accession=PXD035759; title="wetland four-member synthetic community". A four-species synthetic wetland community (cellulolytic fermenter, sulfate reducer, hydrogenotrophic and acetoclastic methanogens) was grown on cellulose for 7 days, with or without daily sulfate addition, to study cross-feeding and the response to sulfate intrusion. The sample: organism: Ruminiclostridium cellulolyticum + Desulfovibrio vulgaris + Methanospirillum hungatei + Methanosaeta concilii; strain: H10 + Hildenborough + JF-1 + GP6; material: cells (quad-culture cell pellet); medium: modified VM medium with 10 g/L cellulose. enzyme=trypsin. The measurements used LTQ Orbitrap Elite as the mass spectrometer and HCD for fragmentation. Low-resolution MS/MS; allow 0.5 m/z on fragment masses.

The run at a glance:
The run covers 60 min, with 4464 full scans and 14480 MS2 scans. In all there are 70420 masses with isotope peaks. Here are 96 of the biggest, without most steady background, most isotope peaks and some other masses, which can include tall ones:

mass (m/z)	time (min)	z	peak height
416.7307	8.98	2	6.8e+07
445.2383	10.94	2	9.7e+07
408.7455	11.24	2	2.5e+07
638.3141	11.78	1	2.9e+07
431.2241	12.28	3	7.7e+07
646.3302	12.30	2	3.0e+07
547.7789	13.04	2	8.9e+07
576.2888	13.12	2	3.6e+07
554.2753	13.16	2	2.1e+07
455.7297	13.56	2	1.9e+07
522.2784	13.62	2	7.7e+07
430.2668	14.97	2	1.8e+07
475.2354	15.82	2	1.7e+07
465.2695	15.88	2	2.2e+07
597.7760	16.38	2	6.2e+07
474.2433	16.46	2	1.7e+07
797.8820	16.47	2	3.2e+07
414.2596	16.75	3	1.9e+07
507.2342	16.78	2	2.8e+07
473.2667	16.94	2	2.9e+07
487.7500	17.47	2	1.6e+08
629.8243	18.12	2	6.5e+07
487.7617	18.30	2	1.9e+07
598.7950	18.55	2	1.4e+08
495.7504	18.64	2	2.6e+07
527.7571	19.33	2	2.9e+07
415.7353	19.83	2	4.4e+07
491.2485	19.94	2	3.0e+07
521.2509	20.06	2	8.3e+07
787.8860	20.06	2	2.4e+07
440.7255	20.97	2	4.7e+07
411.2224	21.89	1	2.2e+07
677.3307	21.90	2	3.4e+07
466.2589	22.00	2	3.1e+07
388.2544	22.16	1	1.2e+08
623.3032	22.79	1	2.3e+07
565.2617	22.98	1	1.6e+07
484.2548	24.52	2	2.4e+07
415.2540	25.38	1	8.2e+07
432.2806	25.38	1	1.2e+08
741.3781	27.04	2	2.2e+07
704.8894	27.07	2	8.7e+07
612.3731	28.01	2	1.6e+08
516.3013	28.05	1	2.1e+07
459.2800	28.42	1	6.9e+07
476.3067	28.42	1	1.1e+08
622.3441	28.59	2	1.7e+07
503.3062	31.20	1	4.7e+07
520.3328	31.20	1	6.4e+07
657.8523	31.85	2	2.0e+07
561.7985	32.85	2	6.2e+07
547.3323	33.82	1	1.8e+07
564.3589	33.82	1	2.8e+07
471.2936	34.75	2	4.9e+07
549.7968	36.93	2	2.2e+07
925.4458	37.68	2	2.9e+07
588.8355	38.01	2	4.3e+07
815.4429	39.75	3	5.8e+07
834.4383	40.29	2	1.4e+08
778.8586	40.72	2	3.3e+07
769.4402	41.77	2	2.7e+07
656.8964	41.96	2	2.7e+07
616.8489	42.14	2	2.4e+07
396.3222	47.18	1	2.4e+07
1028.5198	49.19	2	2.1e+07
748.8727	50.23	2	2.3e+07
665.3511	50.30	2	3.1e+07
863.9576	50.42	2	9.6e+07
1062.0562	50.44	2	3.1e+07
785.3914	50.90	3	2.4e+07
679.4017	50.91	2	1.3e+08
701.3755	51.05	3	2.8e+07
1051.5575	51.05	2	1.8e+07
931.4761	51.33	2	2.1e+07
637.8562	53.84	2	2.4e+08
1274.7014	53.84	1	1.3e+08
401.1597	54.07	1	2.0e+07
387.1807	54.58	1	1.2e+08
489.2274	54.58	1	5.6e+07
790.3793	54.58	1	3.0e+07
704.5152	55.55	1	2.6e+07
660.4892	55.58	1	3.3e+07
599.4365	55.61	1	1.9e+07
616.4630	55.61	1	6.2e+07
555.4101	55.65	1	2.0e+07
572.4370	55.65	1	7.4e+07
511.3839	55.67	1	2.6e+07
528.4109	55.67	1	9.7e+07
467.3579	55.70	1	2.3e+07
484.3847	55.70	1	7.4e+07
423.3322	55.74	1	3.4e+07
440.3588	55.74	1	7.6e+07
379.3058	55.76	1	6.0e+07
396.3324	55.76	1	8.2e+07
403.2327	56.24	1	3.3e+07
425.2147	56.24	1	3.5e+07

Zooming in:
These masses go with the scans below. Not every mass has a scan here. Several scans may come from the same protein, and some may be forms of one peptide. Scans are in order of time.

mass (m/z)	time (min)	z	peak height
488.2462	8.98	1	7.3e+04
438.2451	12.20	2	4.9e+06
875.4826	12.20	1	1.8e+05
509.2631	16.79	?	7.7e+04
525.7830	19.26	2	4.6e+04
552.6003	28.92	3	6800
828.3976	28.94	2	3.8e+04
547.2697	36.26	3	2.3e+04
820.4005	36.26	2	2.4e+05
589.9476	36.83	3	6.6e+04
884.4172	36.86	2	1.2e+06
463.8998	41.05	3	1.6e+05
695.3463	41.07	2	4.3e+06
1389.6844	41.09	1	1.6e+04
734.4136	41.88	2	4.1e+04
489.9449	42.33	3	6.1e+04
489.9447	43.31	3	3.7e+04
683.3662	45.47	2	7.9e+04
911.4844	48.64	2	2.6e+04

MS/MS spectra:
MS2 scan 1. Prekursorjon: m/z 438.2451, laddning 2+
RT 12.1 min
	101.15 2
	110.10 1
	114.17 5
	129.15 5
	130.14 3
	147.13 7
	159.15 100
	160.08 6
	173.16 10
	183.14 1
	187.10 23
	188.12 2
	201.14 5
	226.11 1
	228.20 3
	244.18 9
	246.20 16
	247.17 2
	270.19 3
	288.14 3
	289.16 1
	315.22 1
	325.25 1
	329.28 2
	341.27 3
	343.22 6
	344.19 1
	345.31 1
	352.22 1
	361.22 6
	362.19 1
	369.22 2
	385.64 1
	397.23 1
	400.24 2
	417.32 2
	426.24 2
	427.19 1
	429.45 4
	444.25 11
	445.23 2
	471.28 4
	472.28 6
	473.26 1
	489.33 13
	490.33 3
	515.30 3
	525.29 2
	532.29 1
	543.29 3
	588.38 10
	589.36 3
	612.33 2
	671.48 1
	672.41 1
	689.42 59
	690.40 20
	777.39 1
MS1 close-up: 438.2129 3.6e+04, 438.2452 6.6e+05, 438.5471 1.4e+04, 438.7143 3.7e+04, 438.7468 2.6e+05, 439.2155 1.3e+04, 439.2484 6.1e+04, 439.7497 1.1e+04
Peak labels: y1 (147.13), y2 (246.20), y3 (361.22), y4 (489.33), y5 (588.38), y6 (689.42), b2 (187.10), b3 (288.14), b5 (515.30), y1-H2O (129.15), y2-H2O (228.20), y3-H2O (343.22), y4-H2O (471.28), y4-NH3 (472.28), b3-H2O (270.19), b4-H2O (369.22), a2 (159.15), precursor-H2O^2 (429.45), y3 isotope (362.19), y4-NH3 isotope (473.26), y4 isotope (490.33), y5 isotope (589.36), y6 isotope (690.40)
Top hit: SVTVQDVK [high]
Protein: Peptidase M16 domain protein (Ccel_2447, B8I611)

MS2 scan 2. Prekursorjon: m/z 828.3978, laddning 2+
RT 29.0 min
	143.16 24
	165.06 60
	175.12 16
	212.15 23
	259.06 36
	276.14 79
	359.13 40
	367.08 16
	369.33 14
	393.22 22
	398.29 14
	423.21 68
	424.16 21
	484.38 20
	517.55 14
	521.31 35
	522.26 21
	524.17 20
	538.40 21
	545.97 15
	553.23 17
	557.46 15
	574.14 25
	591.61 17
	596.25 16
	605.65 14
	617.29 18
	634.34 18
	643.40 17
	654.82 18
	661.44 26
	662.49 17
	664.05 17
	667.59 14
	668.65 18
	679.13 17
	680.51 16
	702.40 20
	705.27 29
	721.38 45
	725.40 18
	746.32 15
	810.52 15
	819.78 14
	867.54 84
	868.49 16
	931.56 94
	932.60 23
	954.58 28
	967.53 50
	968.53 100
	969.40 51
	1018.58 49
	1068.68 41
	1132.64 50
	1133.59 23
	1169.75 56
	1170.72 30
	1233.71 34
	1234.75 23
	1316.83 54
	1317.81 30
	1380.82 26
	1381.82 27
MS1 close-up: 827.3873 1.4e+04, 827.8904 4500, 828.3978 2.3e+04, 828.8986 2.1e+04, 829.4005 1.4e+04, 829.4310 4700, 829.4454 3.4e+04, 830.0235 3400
Peak labels: y1 (175.12), y3 (393.22), y4 (521.31), y5 (634.34), y6 (721.38), y8 (931.56), y9 (1018.58), y10 (1132.64), y11 (1233.71), y12 (1380.82), b2 (276.14), b3 (423.21), b4 (524.17), b6 (725.40), b2-NH3 (259.06), y11^2 or y5-NH3 (617.29), precursor-H2O^2 (819.78), b3 isotope (424.16), y8 isotope (932.60), y10 isotope (1133.59), y11 isotope (1234.75), y12 isotope (1381.82)
Top hit: M[Oxidation]QFTNSPISIQAM[Oxidation]R [high]
Protein: Peptidase M16 domain protein (Ccel_2447, B8I611)

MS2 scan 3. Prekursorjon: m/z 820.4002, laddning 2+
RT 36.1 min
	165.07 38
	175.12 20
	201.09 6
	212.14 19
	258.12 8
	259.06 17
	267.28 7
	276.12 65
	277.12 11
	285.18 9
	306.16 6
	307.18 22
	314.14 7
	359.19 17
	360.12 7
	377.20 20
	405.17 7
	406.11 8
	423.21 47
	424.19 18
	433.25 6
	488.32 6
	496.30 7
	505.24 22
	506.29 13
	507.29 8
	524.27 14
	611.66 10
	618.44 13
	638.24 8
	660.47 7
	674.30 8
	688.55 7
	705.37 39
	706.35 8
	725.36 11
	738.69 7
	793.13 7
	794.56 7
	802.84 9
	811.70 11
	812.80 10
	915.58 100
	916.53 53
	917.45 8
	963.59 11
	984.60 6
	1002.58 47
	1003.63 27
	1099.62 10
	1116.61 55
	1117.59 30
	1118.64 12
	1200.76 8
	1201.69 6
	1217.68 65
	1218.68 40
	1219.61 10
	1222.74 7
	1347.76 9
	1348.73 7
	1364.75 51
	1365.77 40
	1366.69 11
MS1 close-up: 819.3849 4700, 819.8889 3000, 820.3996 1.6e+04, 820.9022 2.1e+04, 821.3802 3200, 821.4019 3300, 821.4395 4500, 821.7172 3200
Relative to scan 2, the neutral mass is about 16.00 Da lighter. Shared peaks include scan 2's b2, b3, b4, b6 and y1. Shifted by that mass: scan 2's y3 to 377.20, y4 to 505.24, y5 to 618.44, y6 to 705.37, y8 to 915.58.
Peak labels: y1 (175.12), y2 (306.16), y3 (377.20), y4 (505.24), y5 (618.44), y6 (705.37), y8 (915.58), y9 (1002.58), y10 (1116.61), y11 (1217.68), y12 (1364.75), b2 (276.12), b3 (423.21), b4 (524.27), b5 (638.24), b6 (725.36), y3-H2O (359.19), y4-NH3 (488.32), y9-H2O (984.60), y10-NH3 (1099.62), y12-NH3 (1347.76), b2-H2O (258.12), b2-NH3 (259.06), b3-H2O (405.17), b3-NH3 (406.11), a4 (496.30), precursor-H2O^2 (811.70), b3 isotope (424.19), y6 isotope (706.35), y8 isotope (916.53), y9 isotope (1003.63), y10 isotope (1117.59), y11 isotope (1218.68), y12-NH3 isotope (1348.73), y12 isotope (1365.77)
Top hit: M[Oxidation]QFTNSPISIQAMR [high]
Protein: Peptidase M16 domain protein (Ccel_2447, B8I611)

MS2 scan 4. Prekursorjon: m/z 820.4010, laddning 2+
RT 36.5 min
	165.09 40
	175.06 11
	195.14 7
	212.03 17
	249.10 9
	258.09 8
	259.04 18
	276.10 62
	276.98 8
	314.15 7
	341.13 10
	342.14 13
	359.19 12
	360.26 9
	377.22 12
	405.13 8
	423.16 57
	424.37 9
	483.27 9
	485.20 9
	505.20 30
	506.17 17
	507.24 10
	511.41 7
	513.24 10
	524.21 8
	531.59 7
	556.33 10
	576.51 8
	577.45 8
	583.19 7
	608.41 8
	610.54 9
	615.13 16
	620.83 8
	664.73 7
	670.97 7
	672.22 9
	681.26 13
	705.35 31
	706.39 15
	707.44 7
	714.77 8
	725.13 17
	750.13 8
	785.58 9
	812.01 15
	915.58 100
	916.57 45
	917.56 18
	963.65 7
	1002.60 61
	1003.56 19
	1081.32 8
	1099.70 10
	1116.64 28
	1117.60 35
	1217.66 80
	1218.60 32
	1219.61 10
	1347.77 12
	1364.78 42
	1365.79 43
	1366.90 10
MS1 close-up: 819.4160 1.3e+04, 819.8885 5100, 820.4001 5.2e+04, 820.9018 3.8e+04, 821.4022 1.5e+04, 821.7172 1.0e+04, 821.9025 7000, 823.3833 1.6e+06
The same precursor as scan 3 and at about the same time. Shared peaks include that scan's y3, y4, y6, y8, y9, y10, y11 and y12.
Peak labels: y1 (175.06), y3 (377.22), y4 (505.20), y6 (705.35), y8 (915.58), y9 (1002.60), y10 (1116.64), y11 (1217.66), y12 (1364.78), b2 (276.10), b3 (423.16), b4 (524.21), y3-H2O (359.19), y12-NH3 (1347.77), b2-H2O (258.09), b2-NH3 (259.04), b3-H2O (405.13), b10-H2O (1117.60), y6 isotope (706.39), y8 isotope (916.57), y9 isotope (1003.56), y11 isotope (1218.60), y12 isotope (1365.79)
Top hit: M[Oxidation]QFTNSPISIQAMR [high]
Protein: Peptidase M16 domain protein (Ccel_2447, B8I611)

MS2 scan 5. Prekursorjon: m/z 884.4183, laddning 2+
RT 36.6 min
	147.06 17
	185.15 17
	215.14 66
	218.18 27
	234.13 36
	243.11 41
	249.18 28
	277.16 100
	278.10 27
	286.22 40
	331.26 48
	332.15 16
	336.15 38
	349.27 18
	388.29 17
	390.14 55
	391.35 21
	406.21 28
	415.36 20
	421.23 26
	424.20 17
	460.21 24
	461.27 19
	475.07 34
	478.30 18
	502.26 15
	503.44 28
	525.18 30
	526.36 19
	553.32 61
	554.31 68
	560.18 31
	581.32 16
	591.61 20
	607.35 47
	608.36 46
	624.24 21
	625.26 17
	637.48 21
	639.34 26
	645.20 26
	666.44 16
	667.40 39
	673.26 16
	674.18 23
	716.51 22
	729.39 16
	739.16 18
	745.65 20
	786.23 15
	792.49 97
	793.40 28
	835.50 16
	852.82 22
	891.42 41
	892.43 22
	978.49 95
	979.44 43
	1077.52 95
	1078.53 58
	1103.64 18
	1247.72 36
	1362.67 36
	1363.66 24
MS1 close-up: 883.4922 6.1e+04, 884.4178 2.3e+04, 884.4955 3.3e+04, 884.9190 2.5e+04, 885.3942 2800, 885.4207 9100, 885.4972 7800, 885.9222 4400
Peak labels: y1 (147.06), y2 (234.13), y3 (349.27), y4 (478.30), y5 (607.35), y7 (792.49), y8 (891.42), y9 (978.49), y10 (1077.52), y12 (1247.72), y12^2 (624.24), y13 (1362.67), b2 (243.11), b3 (406.21), y4-H2O (460.21), b3-H2O (388.29), b5-H2O (560.18), b6-H2O (673.26), a2 (215.14), y7 isotope (793.40), y8 isotope (892.43), y9 isotope (979.44), y10 isotope (1078.53), y13 isotope (1363.66)
Top hit: ELYDGIVSVGQEEDSK [high]
Protein: Peptidase M16 domain protein (Ccel_2447, B8I611)

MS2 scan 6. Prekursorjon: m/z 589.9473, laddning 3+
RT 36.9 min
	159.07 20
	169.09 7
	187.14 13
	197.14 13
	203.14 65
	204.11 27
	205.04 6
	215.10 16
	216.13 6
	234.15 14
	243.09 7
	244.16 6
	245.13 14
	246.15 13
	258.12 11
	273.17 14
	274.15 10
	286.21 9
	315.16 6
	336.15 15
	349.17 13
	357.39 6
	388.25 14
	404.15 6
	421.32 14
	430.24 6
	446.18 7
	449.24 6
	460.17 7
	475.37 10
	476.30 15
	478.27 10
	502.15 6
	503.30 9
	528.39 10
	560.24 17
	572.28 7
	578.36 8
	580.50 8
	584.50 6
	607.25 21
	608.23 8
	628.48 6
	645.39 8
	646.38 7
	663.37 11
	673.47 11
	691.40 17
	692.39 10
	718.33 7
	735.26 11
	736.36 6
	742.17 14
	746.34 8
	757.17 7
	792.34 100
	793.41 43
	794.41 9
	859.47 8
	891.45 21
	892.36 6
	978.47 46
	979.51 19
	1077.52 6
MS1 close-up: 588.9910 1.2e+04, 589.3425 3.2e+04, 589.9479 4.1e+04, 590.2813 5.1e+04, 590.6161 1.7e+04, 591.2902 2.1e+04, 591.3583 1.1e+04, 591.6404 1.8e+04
The same neutral mass as scan 5, in a different charge state and at about the same time. Shared peaks include that scan's y2, y3, y4, y5, y7, y8, y9 and y10.
Peak labels: y2 (234.15), y3 (349.17), y4 (478.27), y5 (607.25), y6 (735.26), y7 (792.34), y8 (891.45), y8^2 (446.18), y9 (978.47), y10 (1077.52), b2 (243.09), b5 (578.36), b6 (691.40), y4-H2O (460.17), y6-NH3 (718.33), b4-H2O (503.30), b5-H2O (560.24), b8-H2O (859.47), b8-H2O^2 (430.24), b11-H2O^2 (572.28), a2 (215.10), a6 (663.37), y5 isotope (608.23), b6 isotope (692.39), y6 isotope (736.36), y7 isotope (793.41), y8 isotope (892.36), y9 isotope (979.51)
Top hit: ELYDGIVSVGQEEDSK [high]
Protein: Peptidase M16 domain protein (Ccel_2447, B8I611)

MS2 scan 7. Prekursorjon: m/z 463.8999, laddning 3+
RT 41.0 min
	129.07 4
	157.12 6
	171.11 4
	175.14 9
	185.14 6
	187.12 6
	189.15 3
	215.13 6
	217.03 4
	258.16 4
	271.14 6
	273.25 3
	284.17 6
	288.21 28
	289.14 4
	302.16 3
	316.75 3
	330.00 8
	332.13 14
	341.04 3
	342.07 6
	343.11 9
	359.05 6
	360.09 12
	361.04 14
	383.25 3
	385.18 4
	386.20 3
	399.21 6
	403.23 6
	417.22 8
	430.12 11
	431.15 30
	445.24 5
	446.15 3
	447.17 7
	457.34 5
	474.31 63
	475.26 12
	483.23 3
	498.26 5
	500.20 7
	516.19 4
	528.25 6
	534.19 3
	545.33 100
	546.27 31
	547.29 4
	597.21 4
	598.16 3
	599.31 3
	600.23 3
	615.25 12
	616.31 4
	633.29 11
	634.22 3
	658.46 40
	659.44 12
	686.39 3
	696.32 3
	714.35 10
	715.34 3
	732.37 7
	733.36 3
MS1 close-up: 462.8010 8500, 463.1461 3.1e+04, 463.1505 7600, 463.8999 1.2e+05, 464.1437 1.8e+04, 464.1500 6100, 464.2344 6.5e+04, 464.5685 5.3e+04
Peak labels: y1 (175.14), y2 (288.21), y3 (417.22), y4 (474.31), y5 (545.33), y6 (658.46), y6^2 (330.00), b2 (217.03), b3 (332.13), b4 (431.15), b6 (633.29), b7 (732.37), y1-H2O (157.12), y3-H2O (399.21), b6-H2O (615.25), b7-H2O (714.35), a2 (189.15), y4 isotope (475.26), b6-H2O isotope (616.31), b6 isotope (634.22), y6 isotope (659.44), b7-H2O isotope (715.34), b7 isotope (733.36)
Top hit: TDDVDSVIAGELR [high]
Protein: Peptidase M16 domain protein (Ccel_2447, B8I611)

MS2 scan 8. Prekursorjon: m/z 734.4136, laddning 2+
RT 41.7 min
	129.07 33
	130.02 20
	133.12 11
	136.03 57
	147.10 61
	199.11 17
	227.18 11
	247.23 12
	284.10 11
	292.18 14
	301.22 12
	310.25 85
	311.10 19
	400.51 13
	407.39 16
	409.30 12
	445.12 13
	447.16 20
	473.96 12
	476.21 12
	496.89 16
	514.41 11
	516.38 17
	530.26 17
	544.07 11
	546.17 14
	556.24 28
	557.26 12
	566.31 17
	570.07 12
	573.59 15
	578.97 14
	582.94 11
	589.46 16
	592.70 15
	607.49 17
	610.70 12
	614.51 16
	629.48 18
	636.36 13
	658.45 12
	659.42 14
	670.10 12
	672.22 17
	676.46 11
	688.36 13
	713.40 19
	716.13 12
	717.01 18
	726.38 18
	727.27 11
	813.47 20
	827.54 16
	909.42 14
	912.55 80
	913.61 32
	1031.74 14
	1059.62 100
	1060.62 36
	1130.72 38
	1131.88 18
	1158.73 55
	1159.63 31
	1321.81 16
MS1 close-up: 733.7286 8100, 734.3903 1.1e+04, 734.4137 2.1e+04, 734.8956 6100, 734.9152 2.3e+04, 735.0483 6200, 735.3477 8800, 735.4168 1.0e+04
Peak labels: y1 (147.10), y2 (310.25), y3 (409.30), y4 (556.24), y6 (726.38), b5 (629.48), b7 (813.47), b7^2 (407.39), b8 (912.55), b9 (1059.62), b10 (1158.73), b11 (1321.81), y1-H2O (129.07), y2-H2O (292.18), a10 (1130.72), immonium Y (136.03), y4 isotope (557.26), y6 isotope (727.27), b8 isotope (913.61), b9 isotope (1060.62), b10 isotope (1159.63)
Top hit: LTREELAVFVYK [high]
Protein: Peptidase M16 domain protein (Ccel_2447, B8I611)

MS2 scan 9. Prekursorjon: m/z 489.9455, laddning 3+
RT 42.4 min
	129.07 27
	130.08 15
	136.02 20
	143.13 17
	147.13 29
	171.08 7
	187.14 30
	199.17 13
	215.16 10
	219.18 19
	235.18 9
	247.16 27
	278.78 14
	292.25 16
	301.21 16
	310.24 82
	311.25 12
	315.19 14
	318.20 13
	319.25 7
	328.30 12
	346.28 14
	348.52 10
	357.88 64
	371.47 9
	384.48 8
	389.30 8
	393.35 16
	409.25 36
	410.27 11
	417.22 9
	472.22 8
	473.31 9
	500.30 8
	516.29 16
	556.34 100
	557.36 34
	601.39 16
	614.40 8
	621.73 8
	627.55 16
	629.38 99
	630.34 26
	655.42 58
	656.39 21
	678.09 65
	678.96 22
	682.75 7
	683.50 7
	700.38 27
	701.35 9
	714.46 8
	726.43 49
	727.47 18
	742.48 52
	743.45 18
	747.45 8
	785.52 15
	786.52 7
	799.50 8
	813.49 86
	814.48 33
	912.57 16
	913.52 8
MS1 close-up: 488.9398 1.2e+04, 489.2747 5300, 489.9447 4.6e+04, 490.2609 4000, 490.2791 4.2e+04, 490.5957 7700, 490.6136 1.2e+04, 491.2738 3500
The same neutral mass as scan 8, in a different charge state. Recurring here: that scan's b5, b7, b8, y1, y2, y3, y4 and y6.
Peak labels: y1 (147.13), y2 (310.24), y3 (409.25), y4 (556.34), y4^2 (278.78), y5 (655.42), y5^2 (328.30), y6 (726.43), y10^2 (627.55), y11^2 (678.09), b2 (215.16), b4 (500.30), b5 (629.38), b5^2 (315.19), b6 (742.48), b7 (813.49), b8 (912.57), y2-H2O (292.25), a2 (187.14), a5 (601.39), immonium Y (136.02), y3 isotope (410.27), y4 isotope (557.36), b5 isotope (630.34), y5 isotope (656.39), y6 isotope (727.47), b6 isotope (743.45), b7 isotope (814.48), b8 isotope (913.52)
Top hit: LTREELAVFVYK [high]
Protein: Peptidase M16 domain protein (Ccel_2447, B8I611)

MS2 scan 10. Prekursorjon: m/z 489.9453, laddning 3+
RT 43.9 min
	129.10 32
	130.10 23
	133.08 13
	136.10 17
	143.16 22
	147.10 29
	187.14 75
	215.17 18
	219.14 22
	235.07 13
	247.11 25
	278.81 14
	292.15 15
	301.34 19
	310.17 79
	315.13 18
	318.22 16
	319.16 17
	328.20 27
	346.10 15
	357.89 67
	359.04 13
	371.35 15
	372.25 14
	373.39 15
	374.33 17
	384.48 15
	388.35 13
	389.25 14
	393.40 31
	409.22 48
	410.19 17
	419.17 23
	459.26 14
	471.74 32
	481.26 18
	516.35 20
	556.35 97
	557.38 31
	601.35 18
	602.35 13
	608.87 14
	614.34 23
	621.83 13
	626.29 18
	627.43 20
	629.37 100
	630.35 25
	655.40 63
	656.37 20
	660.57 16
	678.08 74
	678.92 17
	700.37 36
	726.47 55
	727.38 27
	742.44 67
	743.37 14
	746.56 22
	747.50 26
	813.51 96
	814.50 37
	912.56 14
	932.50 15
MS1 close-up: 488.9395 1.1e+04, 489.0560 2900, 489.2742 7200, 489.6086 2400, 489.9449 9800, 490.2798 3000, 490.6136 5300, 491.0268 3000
The same precursor as scan 9, but 2 min later. Shared peaks include that scan's y3, y4, y4^2, y5, y5^2, y6, y10^2 and y11^2.
Peak labels: y1 (147.10), y2 (310.17), y3 (409.22), y4 (556.35), y4^2 (278.81), y5 (655.40), y5^2 (328.20), y6 (726.47), y10^2 (627.43), y11^2 (678.08), b2 (215.17), b3 (371.35), b5 (629.37), b6 (742.44), b7 (813.51), b8 (912.56), y1-H2O (129.10), y2-H2O (292.15), a2 (187.14), a5 (601.35), immonium Y (136.10), y3 isotope (410.19), y4 isotope (557.38), b5 isotope (630.35), y5 isotope (656.37), y6 isotope (727.38), b6 isotope (743.37), b7 isotope (814.50)
Top hit: LTREELAVFVYK [high]
Protein: Peptidase M16 domain protein (Ccel_2447, B8I611)

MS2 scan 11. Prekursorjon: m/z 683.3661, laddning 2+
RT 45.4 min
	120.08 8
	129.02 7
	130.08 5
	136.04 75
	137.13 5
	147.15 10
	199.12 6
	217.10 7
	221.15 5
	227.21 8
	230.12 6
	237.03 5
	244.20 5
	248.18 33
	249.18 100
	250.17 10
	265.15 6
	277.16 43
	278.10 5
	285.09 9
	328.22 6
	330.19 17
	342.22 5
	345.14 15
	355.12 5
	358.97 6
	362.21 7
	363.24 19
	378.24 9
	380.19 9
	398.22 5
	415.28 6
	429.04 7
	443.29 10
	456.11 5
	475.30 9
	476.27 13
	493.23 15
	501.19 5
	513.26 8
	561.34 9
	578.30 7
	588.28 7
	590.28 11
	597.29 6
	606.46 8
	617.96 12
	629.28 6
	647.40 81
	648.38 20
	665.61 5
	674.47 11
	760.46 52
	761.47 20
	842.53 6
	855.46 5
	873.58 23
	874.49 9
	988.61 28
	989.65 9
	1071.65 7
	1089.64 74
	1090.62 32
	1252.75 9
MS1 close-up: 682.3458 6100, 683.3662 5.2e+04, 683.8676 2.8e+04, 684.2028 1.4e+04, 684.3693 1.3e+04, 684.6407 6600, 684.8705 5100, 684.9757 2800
Peak labels: y1 (147.15), y2 (248.18), y3 (363.24), y4 (476.27), y5 (590.28), y6 (647.40), y7 (760.46), y8 (873.58), y9 (988.61), y10 (1089.64), y11 (1252.75), b2 (277.16), b3 (378.24), b4 (493.23), b5 (606.46), y2-H2O (230.12), y3-H2O (345.14), y6-H2O (629.28), y8-H2O (855.46), y10-H2O (1071.65), y11-H2O^2 (617.96), b4-H2O (475.30), b5-H2O (588.28), a2 (249.18), a5 (578.30), precursor-H2O^2 (674.47), immonium Y (136.04), y6 isotope (648.38), y7 isotope (761.47), y8 isotope (874.49), y9 isotope (989.65), y10 isotope (1090.62)
Top hit: LYTDLLGNLDTK [high]
Protein: Peptidase M16 domain protein (Ccel_2447, B8I611)

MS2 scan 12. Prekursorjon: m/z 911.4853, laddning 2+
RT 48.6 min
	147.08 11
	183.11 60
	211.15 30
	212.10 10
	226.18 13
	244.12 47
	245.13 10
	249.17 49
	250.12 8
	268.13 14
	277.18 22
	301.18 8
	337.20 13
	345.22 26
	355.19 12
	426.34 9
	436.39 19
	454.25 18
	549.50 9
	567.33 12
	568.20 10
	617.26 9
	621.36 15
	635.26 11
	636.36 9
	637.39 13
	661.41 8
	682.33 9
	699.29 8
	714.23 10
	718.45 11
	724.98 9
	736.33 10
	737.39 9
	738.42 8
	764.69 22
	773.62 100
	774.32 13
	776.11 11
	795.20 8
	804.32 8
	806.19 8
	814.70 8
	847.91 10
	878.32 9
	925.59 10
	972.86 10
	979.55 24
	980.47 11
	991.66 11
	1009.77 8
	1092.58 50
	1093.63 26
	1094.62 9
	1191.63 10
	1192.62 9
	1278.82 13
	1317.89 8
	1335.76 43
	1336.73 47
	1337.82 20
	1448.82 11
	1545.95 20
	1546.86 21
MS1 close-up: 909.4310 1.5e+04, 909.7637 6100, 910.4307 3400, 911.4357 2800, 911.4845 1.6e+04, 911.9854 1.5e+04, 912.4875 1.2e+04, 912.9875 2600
Peak labels: y1 (147.08), y2 (244.12), y3 (345.22), y5 (621.36), y6 (736.33), y8 (979.55), y9 (1092.58), y10 (1191.63), y11 (1278.82), y12 (1335.76), y13 (1448.82), y13^2 (724.98), y14 (1545.95), y14^2 (773.62), b2 (277.18), y2-H2O (226.18), y6-H2O (718.45), y12-H2O (1317.89), a2 (249.17), y8 isotope (980.47), y9 isotope (1093.63), y10 isotope (1192.62), y14 isotope (1546.86)
Top hit: YIPIGSVINEN[Deamidated]YITPK [fairly high] / YIPIGSVIN[Deamidated]ENYITPK [very low]
The fragments leave the site open.
Protein: Peptidase M16 domain protein (Ccel_2447, B8I611)

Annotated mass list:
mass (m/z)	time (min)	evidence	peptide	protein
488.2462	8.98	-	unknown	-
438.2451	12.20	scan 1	SVTVQDVK	Peptidase M16 domain protein (B8I611)
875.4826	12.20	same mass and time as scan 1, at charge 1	SVTVQDVK	Peptidase M16 domain protein (B8I611)
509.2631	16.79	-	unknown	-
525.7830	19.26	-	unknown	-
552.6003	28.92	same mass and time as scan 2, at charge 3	M[Oxidation]QFTNSPISIQAM[Oxidation]R	Peptidase M16 domain protein (B8I611)
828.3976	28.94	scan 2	M[Oxidation]QFTNSPISIQAM[Oxidation]R	Peptidase M16 domain protein (B8I611)
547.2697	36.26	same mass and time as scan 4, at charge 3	M[Oxidation]QFTNSPISIQAMR	Peptidase M16 domain protein (B8I611)
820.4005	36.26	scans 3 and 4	M[Oxidation]QFTNSPISIQAMR	Peptidase M16 domain protein (B8I611)
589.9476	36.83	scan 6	ELYDGIVSVGQEEDSK	Peptidase M16 domain protein (B8I611)
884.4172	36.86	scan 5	ELYDGIVSVGQEEDSK	Peptidase M16 domain protein (B8I611)
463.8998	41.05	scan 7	TDDVDSVIAGELR	Peptidase M16 domain protein (B8I611)
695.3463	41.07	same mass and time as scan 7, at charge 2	TDDVDSVIAGELR	Peptidase M16 domain protein (B8I611)
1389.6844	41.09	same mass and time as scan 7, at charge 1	TDDVDSVIAGELR	Peptidase M16 domain protein (B8I611)
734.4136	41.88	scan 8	LTREELAVFVYK	Peptidase M16 domain protein (B8I611)
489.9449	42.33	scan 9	LTREELAVFVYK	Peptidase M16 domain protein (B8I611)
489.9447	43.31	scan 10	LTREELAVFVYK	Peptidase M16 domain protein (B8I611)
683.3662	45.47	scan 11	LYTDLLGNLDTK	Peptidase M16 domain protein (B8I611)
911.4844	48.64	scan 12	YIPIGSVINEN[Deamidated]YITPK (site uncertain)	Peptidase M16 domain protein (B8I611)

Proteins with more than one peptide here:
- Scans 1, 2, 3, 4, 5, 6, 7, 8, 9, 10, 11 and 12: 7 peptides of Peptidase M16 domain protein (Ccel_2447, B8I611). These scans cover residues 412-424, 609-620, 703-716, 844-859, 958-965, 994-1009 and 1054-1065 of its 1137 residues.